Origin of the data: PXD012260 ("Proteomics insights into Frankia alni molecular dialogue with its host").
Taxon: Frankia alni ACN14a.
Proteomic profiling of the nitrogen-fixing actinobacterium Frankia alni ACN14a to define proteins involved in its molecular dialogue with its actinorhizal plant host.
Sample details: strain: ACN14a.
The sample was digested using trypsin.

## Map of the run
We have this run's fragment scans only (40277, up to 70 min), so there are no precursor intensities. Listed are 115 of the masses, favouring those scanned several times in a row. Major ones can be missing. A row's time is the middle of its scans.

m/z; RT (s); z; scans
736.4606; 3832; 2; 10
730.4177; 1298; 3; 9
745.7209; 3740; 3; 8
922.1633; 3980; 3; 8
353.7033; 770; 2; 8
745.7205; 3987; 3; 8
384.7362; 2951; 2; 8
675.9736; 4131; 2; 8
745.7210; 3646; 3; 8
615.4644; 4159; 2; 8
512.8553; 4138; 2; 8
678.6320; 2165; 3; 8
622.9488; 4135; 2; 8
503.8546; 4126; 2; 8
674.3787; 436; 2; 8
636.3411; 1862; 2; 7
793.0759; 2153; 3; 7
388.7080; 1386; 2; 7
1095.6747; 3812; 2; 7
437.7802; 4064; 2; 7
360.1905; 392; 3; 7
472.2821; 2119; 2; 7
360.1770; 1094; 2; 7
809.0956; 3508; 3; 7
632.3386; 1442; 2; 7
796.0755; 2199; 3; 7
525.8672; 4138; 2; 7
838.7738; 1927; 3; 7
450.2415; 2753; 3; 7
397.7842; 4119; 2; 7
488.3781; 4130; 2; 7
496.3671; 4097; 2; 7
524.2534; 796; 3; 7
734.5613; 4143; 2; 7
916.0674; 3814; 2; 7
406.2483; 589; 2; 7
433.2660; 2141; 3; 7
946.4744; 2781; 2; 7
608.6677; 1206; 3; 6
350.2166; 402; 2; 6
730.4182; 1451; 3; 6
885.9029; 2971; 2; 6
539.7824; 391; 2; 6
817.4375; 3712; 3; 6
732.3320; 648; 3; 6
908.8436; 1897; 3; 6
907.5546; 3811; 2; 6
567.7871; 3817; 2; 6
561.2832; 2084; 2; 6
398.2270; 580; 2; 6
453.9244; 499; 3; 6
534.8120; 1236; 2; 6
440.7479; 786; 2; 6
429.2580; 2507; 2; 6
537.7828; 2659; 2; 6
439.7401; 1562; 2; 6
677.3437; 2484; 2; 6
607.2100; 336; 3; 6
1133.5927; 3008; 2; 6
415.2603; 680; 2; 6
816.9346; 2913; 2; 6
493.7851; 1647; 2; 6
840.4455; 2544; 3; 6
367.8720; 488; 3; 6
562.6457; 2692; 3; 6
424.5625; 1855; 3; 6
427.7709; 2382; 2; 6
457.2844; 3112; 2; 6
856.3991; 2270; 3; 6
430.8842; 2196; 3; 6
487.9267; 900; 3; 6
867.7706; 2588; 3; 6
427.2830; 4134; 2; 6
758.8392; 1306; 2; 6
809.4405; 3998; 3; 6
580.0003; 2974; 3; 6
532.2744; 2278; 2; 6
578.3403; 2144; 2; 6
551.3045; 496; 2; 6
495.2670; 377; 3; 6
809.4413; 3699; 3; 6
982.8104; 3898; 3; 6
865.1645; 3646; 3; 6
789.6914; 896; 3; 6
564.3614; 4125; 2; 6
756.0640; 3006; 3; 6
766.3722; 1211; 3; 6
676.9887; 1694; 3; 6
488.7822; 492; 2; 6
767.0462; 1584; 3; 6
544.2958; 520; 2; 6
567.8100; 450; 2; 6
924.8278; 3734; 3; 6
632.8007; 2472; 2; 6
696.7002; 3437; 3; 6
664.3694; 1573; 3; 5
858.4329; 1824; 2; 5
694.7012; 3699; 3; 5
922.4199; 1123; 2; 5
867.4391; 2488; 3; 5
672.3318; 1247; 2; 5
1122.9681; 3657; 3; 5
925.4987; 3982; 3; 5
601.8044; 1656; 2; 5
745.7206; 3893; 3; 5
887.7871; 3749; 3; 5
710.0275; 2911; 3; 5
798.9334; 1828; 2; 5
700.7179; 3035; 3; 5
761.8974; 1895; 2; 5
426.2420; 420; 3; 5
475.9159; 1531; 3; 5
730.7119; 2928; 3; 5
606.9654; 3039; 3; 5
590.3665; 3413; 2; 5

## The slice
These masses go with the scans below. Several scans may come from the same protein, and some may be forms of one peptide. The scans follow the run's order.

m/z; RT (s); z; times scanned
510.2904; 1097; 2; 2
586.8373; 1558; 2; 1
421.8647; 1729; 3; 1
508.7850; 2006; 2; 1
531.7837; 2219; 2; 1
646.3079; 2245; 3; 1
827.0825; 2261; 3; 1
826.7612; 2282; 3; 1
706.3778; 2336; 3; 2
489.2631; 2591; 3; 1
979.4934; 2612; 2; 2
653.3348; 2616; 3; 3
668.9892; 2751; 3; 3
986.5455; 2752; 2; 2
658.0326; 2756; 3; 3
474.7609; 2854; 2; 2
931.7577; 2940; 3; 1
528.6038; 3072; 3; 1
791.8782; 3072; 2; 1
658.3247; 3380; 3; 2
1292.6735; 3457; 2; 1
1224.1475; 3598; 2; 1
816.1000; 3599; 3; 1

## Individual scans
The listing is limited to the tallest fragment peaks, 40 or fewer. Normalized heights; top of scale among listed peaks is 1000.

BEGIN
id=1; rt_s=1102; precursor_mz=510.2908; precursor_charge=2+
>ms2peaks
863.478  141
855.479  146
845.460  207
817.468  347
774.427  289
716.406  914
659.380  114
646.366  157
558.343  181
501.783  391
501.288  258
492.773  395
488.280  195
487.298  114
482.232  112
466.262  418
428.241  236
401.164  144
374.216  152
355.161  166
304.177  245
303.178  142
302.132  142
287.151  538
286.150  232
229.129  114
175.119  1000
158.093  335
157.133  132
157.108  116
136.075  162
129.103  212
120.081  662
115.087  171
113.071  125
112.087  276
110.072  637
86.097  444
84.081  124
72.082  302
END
Sequence: FRGTALAGAR, probability 99%
Peak labels: 86.097 [imm. L/I], 112.087 [imm. R-NH3], 120.081 [imm. F], 157.108 [y1-H2O], 158.093 [y1-NH3], 175.119 [y1], 229.129 [y2-NH3], 286.150 [y3-NH3], 287.151 [b2-NH3], 303.178 [y3], 304.177 [b2], 374.216 [y4], 428.241 [y9-NH3++], 487.298 [y5], 501.288 [parent-H2O++], 501.783 [parent-NH3++], 558.343 [y6], 646.366 [b6], 659.380 [y7], 716.406 [y8], 774.427 [b8], 817.468 [a9], 845.460 [b9], 855.479 [y9-NH3]

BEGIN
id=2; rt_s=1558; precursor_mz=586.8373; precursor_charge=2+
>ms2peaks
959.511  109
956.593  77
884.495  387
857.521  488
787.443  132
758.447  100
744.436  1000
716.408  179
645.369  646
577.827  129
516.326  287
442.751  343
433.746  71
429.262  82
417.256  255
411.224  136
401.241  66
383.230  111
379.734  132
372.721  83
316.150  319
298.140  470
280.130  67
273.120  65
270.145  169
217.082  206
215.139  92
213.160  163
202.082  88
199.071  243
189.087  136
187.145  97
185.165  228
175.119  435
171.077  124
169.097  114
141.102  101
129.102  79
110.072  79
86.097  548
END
Sequence: ESVIVEVGGKR, probability 99%
Peak labels: 86.097 [imm. L/I], 175.119 [y1], 185.165 [internal VI-CO], 189.087 [a2], 199.071 [b2-H2O], 213.160 [internal VI], 217.082 [b2], 298.140 [b3-H2O], 316.150 [b3], 372.721 [y7++], 411.224 [b4-H2O], 417.256 [y4], 429.262 [y8++], 516.326 [y5], 577.827 [parent-H2O++], 645.369 [y6], 744.436 [y7], 857.521 [y8], 956.593 [y9]

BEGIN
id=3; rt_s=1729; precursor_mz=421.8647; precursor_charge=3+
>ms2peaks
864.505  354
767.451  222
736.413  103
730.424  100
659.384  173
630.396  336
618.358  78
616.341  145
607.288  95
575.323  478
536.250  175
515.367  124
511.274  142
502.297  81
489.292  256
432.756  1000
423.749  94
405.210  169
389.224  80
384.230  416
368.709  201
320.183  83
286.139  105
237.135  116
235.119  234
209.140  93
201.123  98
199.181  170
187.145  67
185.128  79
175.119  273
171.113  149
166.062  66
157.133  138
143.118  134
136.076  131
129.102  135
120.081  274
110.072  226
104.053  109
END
Sequence: HVADFSAMTER, probability 99%
Peak labels: 104.053 [imm. M], 110.072 [imm. H], 120.081 [imm. F], 175.119 [y1], 209.140 [a2], 237.135 [b2], 286.139 [internal VAD], 405.210 [y3], 536.250 [y4], 607.288 [y5]

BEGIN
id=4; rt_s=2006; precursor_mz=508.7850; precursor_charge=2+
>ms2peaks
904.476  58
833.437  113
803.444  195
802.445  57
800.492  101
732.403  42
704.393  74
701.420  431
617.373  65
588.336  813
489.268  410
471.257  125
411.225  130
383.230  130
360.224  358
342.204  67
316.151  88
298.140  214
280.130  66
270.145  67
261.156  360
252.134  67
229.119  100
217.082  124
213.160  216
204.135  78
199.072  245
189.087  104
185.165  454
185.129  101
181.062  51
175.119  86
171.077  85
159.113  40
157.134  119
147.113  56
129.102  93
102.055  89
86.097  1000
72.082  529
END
Compared with scan 2, the neutral mass is about 156.10 Da lighter. Shared peaks include that scan's b2 and b3. Shifted by that mass: that scan's y4 to 261.156 (y3 here), y5 to 360.224 (y4 here), y6 to 489.268 (y5 here), y7 to 588.336 (y6 here), y8 to 701.420 (y7 here).
Sequence: ESVIVEVGGK, probability 99%
Peak labels: 72.082 [imm. V], 86.097 [imm. L/I], 102.055 [a1], 129.102 [y1-H2O], 147.113 [y1], 185.165 [internal VI-CO], 189.087 [a2], 199.072 [b2-H2O], 204.135 [y2], 213.160 [internal VI], 217.082 [b2], 229.119 [internal VE], 261.156 [y3], 298.140 [b3-H2O], 316.151 [b3], 342.204 [internal IVE], 360.224 [y4], 411.225 [b4-H2O], 471.257 [y5-H2O], 489.268 [y5], 588.336 [y6], 701.420 [y7], 800.492 [y8]

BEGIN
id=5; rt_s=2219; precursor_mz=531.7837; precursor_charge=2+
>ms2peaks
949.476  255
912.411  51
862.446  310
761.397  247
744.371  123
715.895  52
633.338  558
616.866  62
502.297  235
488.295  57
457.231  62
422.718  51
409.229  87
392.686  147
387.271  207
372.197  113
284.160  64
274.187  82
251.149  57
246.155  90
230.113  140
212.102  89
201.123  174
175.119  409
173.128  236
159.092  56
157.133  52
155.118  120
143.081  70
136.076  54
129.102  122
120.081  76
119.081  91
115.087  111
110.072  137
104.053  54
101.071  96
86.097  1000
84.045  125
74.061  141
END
Sequence: LSTQMDLVR, probability 99%
Peak labels: 74.061 [imm. T], 84.045 [imm. Q-NH3], 86.097 [imm. L/I], 101.071 [imm. Q], 104.053 [imm. M], 173.128 [a2], 175.119 [y1], 201.123 [b2], 212.102 [internal TQ-H2O], 230.113 [internal TQ], 274.187 [y2], 284.160 [b3-H2O], 372.197 [y6-H2O++], 387.271 [y3], 422.718 [y7-H2O++], 502.297 [y4], 633.338 [y5], 744.371 [y6-NH3], 761.397 [y6], 862.446 [y7], 949.476 [y8]

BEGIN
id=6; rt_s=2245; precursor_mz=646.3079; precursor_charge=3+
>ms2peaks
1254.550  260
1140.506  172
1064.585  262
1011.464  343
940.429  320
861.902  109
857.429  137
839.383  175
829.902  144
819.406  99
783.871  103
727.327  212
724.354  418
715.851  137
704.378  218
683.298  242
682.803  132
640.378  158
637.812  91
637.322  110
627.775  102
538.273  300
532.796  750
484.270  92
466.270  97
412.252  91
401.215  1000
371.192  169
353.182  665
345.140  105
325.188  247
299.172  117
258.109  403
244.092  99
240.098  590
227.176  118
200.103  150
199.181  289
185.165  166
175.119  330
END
Sequence: EQLLAQNEATDWHPER, probability 99%
Peak labels: 175.119 [y1], 199.181 [internal LL-CO], 200.103 [internal AQ], 227.176 [internal LL], 240.098 [b2-H2O], 244.092 [internal NE], 258.109 [b2], 353.182 [b3-H2O], 371.192 [b3], 401.215 [y3], 466.270 [b4-H2O], 538.273 [y4], 627.775 [y10++], 682.803 [y11-H2O++], 683.298 [y11-NH3++], 724.354 [y5], 727.327 [y12++], 783.871 [y13++], 839.383 [y6], 940.429 [y7], 1011.464 [y8], 1140.506 [y9], 1254.550 [y10]

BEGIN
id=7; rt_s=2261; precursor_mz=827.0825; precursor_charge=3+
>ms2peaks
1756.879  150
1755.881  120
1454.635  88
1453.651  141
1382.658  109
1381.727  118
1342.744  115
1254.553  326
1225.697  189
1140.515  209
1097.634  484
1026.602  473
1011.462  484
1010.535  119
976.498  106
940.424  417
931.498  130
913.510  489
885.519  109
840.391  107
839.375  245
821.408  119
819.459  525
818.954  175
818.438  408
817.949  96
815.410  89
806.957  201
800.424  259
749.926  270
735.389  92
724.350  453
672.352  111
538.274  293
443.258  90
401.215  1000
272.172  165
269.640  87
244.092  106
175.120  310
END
Against scan 6, this peptide measures about 542.32 Da heavier. Shared peaks include scan 6's y3, y4, y5, y6, y7, y8, y9 and y10. Shifted by that mass: that scan's b2 to 800.424 (b7 here), b3 to 913.510 (b8 here).
Sequence: TTAIREQLLAQNEATDWHPER, probability 99%
Peak labels: 175.120 [y1], 244.092 [internal NE], 269.640 [y4++], 272.172 [b5++], 401.215 [y3], 538.274 [y4], 724.350 [y5], 800.424 [b7], 821.408 [parent-NH3+++], 839.375 [y6], 885.519 [a8], 913.510 [b8], 940.424 [y7], 1011.462 [y8], 1026.602 [b9], 1097.634 [b10], 1140.515 [y9], 1225.697 [b11], 1254.553 [y10], 1453.651 [y12], 1755.881 [b16], 1756.879 [b16 13C]

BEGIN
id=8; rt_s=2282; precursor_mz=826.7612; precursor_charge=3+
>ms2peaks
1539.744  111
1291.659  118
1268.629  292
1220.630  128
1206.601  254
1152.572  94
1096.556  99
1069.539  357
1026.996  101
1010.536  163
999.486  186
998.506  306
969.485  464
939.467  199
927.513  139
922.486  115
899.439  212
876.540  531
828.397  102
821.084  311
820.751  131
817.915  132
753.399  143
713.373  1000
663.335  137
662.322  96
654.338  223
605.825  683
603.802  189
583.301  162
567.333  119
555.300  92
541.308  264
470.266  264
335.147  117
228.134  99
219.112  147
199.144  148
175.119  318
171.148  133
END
Sequence: AVVRDPAFAPEDAAEPFRIHNR, probability 90%
Peak labels: 171.148 [internal VV-CO], 175.119 [y1], 199.144 [internal VV], 470.266 [y7++], 541.308 [b5], 605.825 [y10++], 654.338 [y11-H2O++], 663.335 [y11++], 820.751 [parent-H2O+++], 821.084 [parent-NH3+++], 927.513 [b9], 969.485 [y17++], 1026.996 [y18++], 1152.572 [b21++], 1268.629 [b12], 1539.744 [b15]
Apparently also in the isolation window: FAVQHAVADPAWSPR (2+), giving 219.112 [b2], 583.301 [b5], 713.373 [y6], 753.399 [b7], 828.397 [y7], 899.439 [y8], 939.467 [b9], 998.506 [y9], 1069.539 [y10], 1206.601 [y11]

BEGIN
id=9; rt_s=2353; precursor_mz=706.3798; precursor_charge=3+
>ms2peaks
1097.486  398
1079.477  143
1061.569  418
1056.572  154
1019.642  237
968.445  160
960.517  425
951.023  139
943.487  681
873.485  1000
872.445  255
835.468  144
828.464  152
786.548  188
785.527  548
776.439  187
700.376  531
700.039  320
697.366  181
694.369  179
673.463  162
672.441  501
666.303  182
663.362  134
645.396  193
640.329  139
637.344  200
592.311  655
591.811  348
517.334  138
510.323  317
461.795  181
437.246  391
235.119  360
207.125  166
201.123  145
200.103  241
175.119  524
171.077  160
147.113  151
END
Sequence: GAAATKVTGDALTSPMQGTIVK, probability 90%
Peak labels: 147.113 [y1], 200.103 [b3], 201.123 [internal VT], 437.246 [y8++], 517.334 [y5], 645.396 [y6], 700.376 [parent-H2O+++], 776.439 [y7], 872.445 [b10], 873.485 [y8], 943.487 [b11], 951.023 [y19-NH3++], 960.517 [y9], 1056.572 [b12], 1061.569 [y10]

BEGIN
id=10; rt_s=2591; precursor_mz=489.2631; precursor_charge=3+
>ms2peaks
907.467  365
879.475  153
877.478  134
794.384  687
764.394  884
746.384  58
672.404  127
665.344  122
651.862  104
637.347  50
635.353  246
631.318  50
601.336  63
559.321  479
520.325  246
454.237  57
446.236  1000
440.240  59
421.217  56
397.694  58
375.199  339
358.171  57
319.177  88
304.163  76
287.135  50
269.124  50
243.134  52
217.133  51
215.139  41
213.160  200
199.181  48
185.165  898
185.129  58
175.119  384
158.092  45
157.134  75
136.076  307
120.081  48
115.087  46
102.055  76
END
Sequence: YTRPFELLAAER, probability 99%
Peak labels: 102.055 [imm. E], 120.081 [imm. F], 136.076 [imm. Y], 157.134 [internal LA-CO], 158.092 [y1-NH3], 175.119 [y1], 185.129 [internal LA], 215.139 [internal EL-CO], 243.134 [internal EL], 287.135 [y2-NH3], 304.163 [y2], 358.171 [y3-NH3], 375.199 [y3], 397.694 [b6++], 421.217 [b3], 446.236 [y4], 454.237 [b7++], 559.321 [y5], 601.336 [y10++], 637.347 [a5], 651.862 [y11++], 665.344 [b5], 672.404 [y6], 794.384 [b6], 879.475 [a7], 907.467 [b7]
Apparently also in the isolation window: VIEDVFVR (2+), giving 213.160 [b2], 520.325 [y4], 635.353 [y5], 764.394 [y6], 877.478 [y7]

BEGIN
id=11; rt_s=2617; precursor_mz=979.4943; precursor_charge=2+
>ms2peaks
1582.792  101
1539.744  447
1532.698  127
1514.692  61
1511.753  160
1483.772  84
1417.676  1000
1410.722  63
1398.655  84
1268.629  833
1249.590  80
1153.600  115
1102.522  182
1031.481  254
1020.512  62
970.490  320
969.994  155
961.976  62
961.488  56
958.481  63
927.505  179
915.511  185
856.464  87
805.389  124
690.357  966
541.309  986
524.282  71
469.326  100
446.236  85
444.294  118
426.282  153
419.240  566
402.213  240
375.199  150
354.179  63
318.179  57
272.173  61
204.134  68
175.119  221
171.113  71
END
Compared with scan 8, the neutral mass is about 520.29 Da lighter. Recurring here: scan 8's b5, b9, b12, b15 and y1.
Sequence: AVVRDPAFAPEDAAEPFR, probability 99%
Peak labels: 171.113 [b2], 175.119 [y1], 402.213 [y3-NH3], 419.240 [y3], 426.282 [b4], 524.282 [b5-NH3], 541.309 [b5], 690.357 [y6], 805.389 [y7], 856.464 [b8], 927.505 [b9], 970.490 [parent-H2O++], 1031.481 [y9], 1102.522 [y10], 1153.600 [b11], 1249.590 [y11], 1268.629 [b12], 1417.676 [y13], 1511.753 [a15], 1514.692 [y14-H2O], 1532.698 [y14], 1539.744 [b15]

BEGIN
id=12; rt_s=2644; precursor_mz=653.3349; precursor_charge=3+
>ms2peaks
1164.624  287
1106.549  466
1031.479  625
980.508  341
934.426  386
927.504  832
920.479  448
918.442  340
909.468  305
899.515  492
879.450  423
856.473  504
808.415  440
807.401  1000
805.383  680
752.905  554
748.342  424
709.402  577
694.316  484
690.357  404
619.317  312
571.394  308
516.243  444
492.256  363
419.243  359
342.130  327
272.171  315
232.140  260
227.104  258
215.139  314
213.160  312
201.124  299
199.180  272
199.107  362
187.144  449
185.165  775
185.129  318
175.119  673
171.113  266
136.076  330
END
The same neutral mass as scan 11, in a different charge state and at about the same time. Recurring here: scan 11's b2, b8, b9, y1, y3, y6, y7 and y9.
Sequence: AVVRDPAFAPEDAAEPFR, probability 90%
Peak labels: 171.113 [b2], 175.119 [y1], 342.130 [internal PED], 419.243 [y3], 516.243 [y9++], 619.317 [y5], 690.357 [y6], 709.402 [b7], 805.383 [y7], 856.473 [b8], 899.515 [a9], 927.504 [b9], 934.426 [y8], 1031.479 [y9]

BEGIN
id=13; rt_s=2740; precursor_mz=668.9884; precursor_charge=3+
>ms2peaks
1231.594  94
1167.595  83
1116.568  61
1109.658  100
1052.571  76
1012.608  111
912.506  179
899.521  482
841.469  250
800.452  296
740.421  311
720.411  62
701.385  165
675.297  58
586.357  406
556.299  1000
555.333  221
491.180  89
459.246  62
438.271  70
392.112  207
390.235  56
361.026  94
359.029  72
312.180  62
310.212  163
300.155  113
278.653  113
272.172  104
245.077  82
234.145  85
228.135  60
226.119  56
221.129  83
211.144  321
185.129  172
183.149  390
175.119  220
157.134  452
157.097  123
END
Sequence: ALDEM(+15.99)VVDGM(+15.99)ATALPFHR, probability 99%
Peak labels: 157.134 [a2], 175.119 [y1], 183.149 [internal LP-CO], 185.129 [b2], 211.144 [internal LP], 245.077 [internal DE], 278.653 [y4++], 300.155 [b3], 312.180 [y2], 392.112 [internal DEM(+15.99)], 459.246 [y3], 491.180 [internal DEM(+15.99)V], 556.299 [y4], 675.297 [b6], 740.421 [y6], 841.469 [y7], 912.506 [y8], 1052.571 [y10-CH4SO], 1116.568 [y10], 1167.595 [y11-CH4SO], 1231.594 [y11]

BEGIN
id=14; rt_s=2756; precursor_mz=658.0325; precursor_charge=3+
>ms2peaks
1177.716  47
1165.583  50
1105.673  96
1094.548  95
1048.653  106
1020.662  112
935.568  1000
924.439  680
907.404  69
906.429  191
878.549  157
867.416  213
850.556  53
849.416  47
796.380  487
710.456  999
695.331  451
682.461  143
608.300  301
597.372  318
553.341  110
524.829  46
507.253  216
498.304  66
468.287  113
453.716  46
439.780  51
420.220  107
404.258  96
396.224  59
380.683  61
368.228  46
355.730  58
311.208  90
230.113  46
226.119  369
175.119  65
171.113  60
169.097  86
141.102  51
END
Sequence: RLEVVLPAGLGATSTSSASR, probability 99%
Peak labels: 141.102 [internal PA-CO], 169.097 [internal PA], 171.113 [internal GL], 175.119 [y1], 226.119 [internal PAG], 230.113 [internal GAT], 355.730 [b6++], 396.224 [internal PAGLG], 404.258 [b7++], 420.220 [y4], 439.780 [b8++], 453.716 [y10-H2O++], 468.287 [b9++], 498.304 [b4], 507.253 [y5], 524.829 [b10++], 553.341 [b11++], 597.372 [b5], 608.300 [y6], 682.461 [a6], 695.331 [y7], 710.456 [b6], 796.380 [y8], 850.556 [a8], 867.416 [y9], 878.549 [b8], 906.429 [y10-H2O], 924.439 [y10], 935.568 [b9], 1020.662 [a10], 1048.653 [b10], 1094.548 [y12], 1105.673 [b11], 1165.583 [y13]

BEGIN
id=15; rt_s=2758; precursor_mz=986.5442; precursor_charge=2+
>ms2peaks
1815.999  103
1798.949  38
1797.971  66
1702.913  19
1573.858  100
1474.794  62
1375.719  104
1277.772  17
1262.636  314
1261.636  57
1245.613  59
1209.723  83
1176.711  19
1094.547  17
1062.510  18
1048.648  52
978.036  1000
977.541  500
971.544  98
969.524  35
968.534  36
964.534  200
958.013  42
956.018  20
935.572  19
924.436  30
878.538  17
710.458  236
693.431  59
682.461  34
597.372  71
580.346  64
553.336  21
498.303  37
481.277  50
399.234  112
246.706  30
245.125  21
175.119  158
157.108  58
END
Same neutral mass as scan 14, at another charge and at about the same time. Shared peaks include scan 14's b6, b8, b9, b10, b11++, y1, y10 and y12.
Sequence: RLEVVLPAGLGATSTSSASR, probability 99%
Peak labels: 157.108 [y1-H2O], 175.119 [y1], 245.125 [y2-NH3], 399.234 [b3], 481.277 [b4-NH3], 498.303 [b4], 553.336 [b11++], 580.346 [b5-NH3], 597.372 [b5], 682.461 [a6], 693.431 [b6-NH3], 710.458 [b6], 878.538 [b8], 924.436 [y10], 935.572 [b9], 977.541 [parent-H2O++], 978.036 [parent-NH3++], 1048.648 [b10], 1094.547 [y12], 1176.711 [b12], 1245.613 [y14-NH3], 1262.636 [y14], 1277.772 [b13], 1375.719 [y15], 1474.794 [y16], 1573.858 [y17], 1702.913 [y18], 1797.971 [b19], 1798.949 [y19-NH3], 1815.999 [y19]

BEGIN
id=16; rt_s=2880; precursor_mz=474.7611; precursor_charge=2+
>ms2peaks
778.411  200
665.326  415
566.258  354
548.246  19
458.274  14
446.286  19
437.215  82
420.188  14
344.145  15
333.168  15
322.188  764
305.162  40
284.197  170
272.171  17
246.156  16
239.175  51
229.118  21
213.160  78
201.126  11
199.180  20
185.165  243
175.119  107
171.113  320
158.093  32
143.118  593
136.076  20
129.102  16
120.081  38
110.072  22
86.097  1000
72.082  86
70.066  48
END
Sequence: GLLVEDFR, probability 99%
Peak labels: 72.082 [imm. V], 86.097 [imm. L/I], 120.081 [imm. F], 143.118 [a2], 158.093 [y1-NH3], 171.113 [b2], 175.119 [y1], 185.165 [internal LV-CO], 201.126 [internal VE-CO], 213.160 [internal LV], 229.118 [internal VE], 284.197 [b3], 305.162 [y2-NH3], 322.188 [y2], 333.168 [y5++], 344.145 [internal VED], 420.188 [y3-NH3], 437.215 [y3], 548.246 [y4-H2O], 566.258 [y4], 665.326 [y5], 778.411 [y6]

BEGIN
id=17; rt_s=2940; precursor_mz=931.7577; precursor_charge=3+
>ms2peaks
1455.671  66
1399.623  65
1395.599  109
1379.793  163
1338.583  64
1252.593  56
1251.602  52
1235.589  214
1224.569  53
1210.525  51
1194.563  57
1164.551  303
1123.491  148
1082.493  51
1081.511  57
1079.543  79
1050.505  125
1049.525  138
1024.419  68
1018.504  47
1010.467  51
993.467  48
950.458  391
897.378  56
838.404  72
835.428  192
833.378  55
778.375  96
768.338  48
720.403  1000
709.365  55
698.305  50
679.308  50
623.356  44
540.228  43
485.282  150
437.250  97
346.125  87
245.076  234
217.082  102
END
Sequence: DETPLSDHEVSQGYADVDDPSVYVR, probability 99%
Peak labels: 217.082 [a2], 245.076 [b2], 346.125 [b3], 437.250 [y3], 623.356 [y5], 679.308 [internal PLSDHE], 698.305 [b13++], 720.403 [y6], 835.428 [y7], 950.458 [y8], 1024.419 [b9], 1049.525 [y9], 1123.491 [b10], 1164.551 [y10], 1210.525 [b11], 1224.569 [y22++], 1235.589 [y11], 1338.583 [b12], 1395.599 [b13], 1455.671 [y13]

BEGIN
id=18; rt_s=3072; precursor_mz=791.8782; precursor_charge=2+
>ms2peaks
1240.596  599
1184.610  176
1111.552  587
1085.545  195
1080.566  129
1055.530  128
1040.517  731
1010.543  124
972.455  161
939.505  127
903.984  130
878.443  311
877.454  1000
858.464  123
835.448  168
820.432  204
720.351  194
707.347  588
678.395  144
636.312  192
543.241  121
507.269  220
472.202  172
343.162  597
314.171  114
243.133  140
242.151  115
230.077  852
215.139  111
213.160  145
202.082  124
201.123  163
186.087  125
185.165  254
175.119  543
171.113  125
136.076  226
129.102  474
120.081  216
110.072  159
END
Sequence: NDIEAYGIAEFNAR, probability 99%
Peak labels: 120.081 [imm. F], 136.076 [imm. Y], 171.113 [internal GI], 175.119 [y1], 186.087 [internal NA], 202.082 [a2], 215.139 [internal IE-CO], 230.077 [b2], 243.133 [internal IE], 314.171 [internal IEA], 343.162 [b3], 472.202 [b4], 507.269 [y4], 543.241 [b5], 636.312 [y5], 707.347 [y6], 820.432 [y7], 877.454 [y8], 1040.517 [y9], 1111.552 [y10], 1240.596 [y11]
Apparently also in the isolation window: AIGGVVLTTGGYGFNR (2+), giving 242.151 [b3], 972.455 [y9], 1085.545 [y10], 1184.610 [y11]

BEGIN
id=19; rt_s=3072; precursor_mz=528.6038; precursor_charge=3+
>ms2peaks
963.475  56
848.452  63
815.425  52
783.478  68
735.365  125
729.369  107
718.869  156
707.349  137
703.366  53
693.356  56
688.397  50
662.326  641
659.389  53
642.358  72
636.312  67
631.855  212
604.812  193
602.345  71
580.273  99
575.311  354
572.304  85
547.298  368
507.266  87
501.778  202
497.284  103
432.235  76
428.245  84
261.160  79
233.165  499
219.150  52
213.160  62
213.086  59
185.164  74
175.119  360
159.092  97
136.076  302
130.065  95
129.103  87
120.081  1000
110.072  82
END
Sequence: FIDDLSNWYVRR, probability 90%
Peak labels: 120.081 [imm. F], 136.076 [imm. Y], 159.092 [imm. W], 175.119 [y1], 233.165 [a2], 261.160 [b2], 547.298 [y8++], 604.812 [y9++], 662.326 [y10++], 718.869 [y11++], 963.475 [y7-NH3]

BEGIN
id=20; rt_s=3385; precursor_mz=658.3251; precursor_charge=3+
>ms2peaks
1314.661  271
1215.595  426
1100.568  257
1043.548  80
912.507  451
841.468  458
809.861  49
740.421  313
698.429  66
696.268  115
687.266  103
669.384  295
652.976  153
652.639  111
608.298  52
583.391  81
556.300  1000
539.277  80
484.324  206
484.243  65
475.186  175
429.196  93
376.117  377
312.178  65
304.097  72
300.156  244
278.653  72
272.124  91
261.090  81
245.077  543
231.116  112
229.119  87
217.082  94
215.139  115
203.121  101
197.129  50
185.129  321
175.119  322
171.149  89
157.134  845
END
Against scan 13, the neutral mass is about 31.99 Da lighter. Recurring here: that scan's b3, y1, y2, y4, y4++, y6, y7 and y8.
Sequence: ALDEMVVDGMATALPFHR, probability 99%
Peak labels: 157.134 [a2], 175.119 [y1], 185.129 [b2], 203.121 [internal MV-CO], 217.082 [internal DE-CO], 229.119 [internal LD], 231.116 [internal MV], 245.077 [internal DE], 261.090 [internal EM], 272.124 [internal VDG], 278.653 [y4++], 300.156 [b3], 304.097 [internal DGM], 312.178 [y2], 376.117 [internal DEM], 429.196 [b4], 475.186 [internal DEMV], 539.277 [y4-NH3], 556.300 [y4], 608.298 [y11++], 669.384 [y5], 740.421 [y6], 841.468 [y7], 912.507 [y8], 1043.548 [y9], 1100.568 [y10], 1215.595 [y11], 1314.661 [y12]

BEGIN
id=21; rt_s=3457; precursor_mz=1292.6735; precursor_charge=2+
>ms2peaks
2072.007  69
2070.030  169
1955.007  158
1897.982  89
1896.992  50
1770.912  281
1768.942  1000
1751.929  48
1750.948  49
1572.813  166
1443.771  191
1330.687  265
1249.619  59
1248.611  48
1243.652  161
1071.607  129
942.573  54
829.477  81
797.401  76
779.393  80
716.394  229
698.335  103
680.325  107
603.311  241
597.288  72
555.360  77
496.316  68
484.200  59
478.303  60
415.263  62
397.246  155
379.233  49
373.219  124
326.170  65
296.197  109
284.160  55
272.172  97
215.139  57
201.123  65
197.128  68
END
Sequence: LTVTVDGEPVELSGDELIITETPR as its M+1 isotope, probability 99%
Peak labels: 197.128 [b2-H2O], 201.123 [internal TV], 215.139 [b2], 272.172 [y2], 296.197 [b3-H2O], 326.170 [internal EPV], 373.219 [y3], 397.246 [b4-H2O], 496.316 [b5-H2O], 603.311 [y5], 716.394 [y6], 797.401 [b8-H2O], 829.477 [y7], 1071.607 [y9], 1243.652 [y11], 1330.687 [y12], 1443.771 [y13], 1572.813 [y14], 1768.942 [y16], 1897.982 [y17], 1955.007 [y18], 2070.030 [y19]

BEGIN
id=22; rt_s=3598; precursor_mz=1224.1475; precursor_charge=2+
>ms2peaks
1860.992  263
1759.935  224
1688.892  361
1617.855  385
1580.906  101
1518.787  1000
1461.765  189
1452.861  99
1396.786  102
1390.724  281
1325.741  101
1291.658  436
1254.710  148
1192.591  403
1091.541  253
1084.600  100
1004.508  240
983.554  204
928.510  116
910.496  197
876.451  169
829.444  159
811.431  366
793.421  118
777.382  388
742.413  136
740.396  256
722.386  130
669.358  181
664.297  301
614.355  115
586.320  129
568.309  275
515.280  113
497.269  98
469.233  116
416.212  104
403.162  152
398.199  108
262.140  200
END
Sequence: GGTVTGLTAAVGAVVTSGAVLC(+57.02)EIKD as its M+1 isotope, probability 99%
Peak labels: 262.140 [y2], 398.199 [b5-H2O], 403.162 [internal LC(+57.02)E], 416.212 [b5], 568.309 [b7-H2O], 586.320 [b7], 664.297 [y5], 669.358 [b8-H2O], 722.386 [y14-H2O++], 740.396 [b9-H2O], 777.382 [y6], 811.431 [b10-H2O], 829.444 [b10], 876.451 [y7], 910.496 [b11-H2O], 928.510 [b11], 1004.508 [y9], 1091.541 [y10], 1192.591 [y11], 1254.710 [b15], 1291.658 [y12], 1390.724 [y13], 1461.765 [y14], 1518.787 [y15], 1617.855 [y16], 1688.892 [y17], 1759.935 [y18], 1860.992 [y19]

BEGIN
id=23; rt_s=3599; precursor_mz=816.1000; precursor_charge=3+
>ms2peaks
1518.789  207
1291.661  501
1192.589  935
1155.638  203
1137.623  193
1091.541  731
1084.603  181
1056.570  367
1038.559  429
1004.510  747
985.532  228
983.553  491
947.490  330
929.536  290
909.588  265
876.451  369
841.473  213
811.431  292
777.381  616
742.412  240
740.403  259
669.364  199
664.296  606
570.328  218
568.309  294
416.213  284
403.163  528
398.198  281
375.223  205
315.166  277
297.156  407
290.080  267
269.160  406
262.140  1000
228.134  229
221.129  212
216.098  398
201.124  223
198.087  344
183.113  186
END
Sequence: GGTVTGLTAAVGAVVTSGAVLC(+57.02)EIKD, probability 99%
Peak labels: 183.113 [internal TV-H2O], 198.087 [b3-H2O], 201.124 [internal TV], 216.098 [b3], 228.134 [internal AVG], 262.140 [y2], 290.080 [internal C(+57.02)E], 297.156 [b4-H2O], 315.166 [b4], 375.223 [y3], 403.163 [internal LC(+57.02)E], 416.213 [b5], 568.309 [b7-H2O], 664.296 [y5], 777.381 [y6], 811.431 [b10-H2O], 876.451 [y7], 947.490 [y8], 985.532 [b12], 1004.510 [y9], 1038.559 [b13-H2O], 1056.570 [b13], 1091.541 [y10], 1137.623 [b14-H2O], 1155.638 [b14], 1192.589 [y11], 1291.661 [y12], 1518.789 [y15]

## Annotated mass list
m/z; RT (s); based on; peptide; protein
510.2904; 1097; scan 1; FRGTALAGAR; ileS
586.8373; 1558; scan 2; ESVIVEVGGKR; accC
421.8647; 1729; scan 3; HVADFSAMTER; ileS
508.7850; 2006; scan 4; ESVIVEVGGK; accC
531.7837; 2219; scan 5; LSTQMDLVR; ileS
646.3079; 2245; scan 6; EQLLAQNEATDWHPER; ileS
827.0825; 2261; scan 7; TTAIREQLLAQNEATDWHPER; ileS
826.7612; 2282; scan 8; AVVRDPAFAPEDAAEPFRIHNR; accC
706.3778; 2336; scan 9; GAAATKVTGDALTSPMQGTIVK; accC
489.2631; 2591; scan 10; YTRPFELLAAER; ileS
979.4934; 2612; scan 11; AVVRDPAFAPEDAAEPFR; accC
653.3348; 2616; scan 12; AVVRDPAFAPEDAAEPFR; accC
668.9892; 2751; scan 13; ALDEM(+15.99)VVDGM(+15.99)ATALPFHR; accC
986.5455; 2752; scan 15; RLEVVLPAGLGATSTSSASR; accC
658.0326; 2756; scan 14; RLEVVLPAGLGATSTSSASR; accC
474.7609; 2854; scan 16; GLLVEDFR; ileS
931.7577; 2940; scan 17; DETPLSDHEVSQGYADVDDPSVYVR; ileS
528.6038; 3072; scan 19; FIDDLSNWYVRR; ileS
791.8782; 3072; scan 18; NDIEAYGIAEFNAR; ileS
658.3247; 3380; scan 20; ALDEMVVDGMATALPFHR; accC
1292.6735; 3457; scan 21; LTVTVDGEPVELSGDELIITETPR as its M+1 isotope; ileS
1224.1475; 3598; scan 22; GGTVTGLTAAVGAVVTSGAVLC(+57.02)EIKD as its M+1 isotope; accC
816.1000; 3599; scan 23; GGTVTGLTAAVGAVVTSGAVLC(+57.02)EIKD; accC

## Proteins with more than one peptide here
- Scans 1, 3, 5, 6, 7, 10, 16, 17, 18, 19 and 21: 11 peptides of Isoleucine--tRNA ligase (ileS, Q0RNN0). These scans cover residues 135-148, 156-166, 199-206, 214-238, 311-332, 450-470, 756-767, 838-846 and 942-965 of its 1078 residues.
- Scans 2, 4, 8, 9, 11, 12, 13, 14, 15, 20, 22 and 23: 8 peptides of biotin carboxylase (accC, Q0RRE8). These scans cover residues 403-442, 469-498, 508-529 and 561-586 of its 586 residues.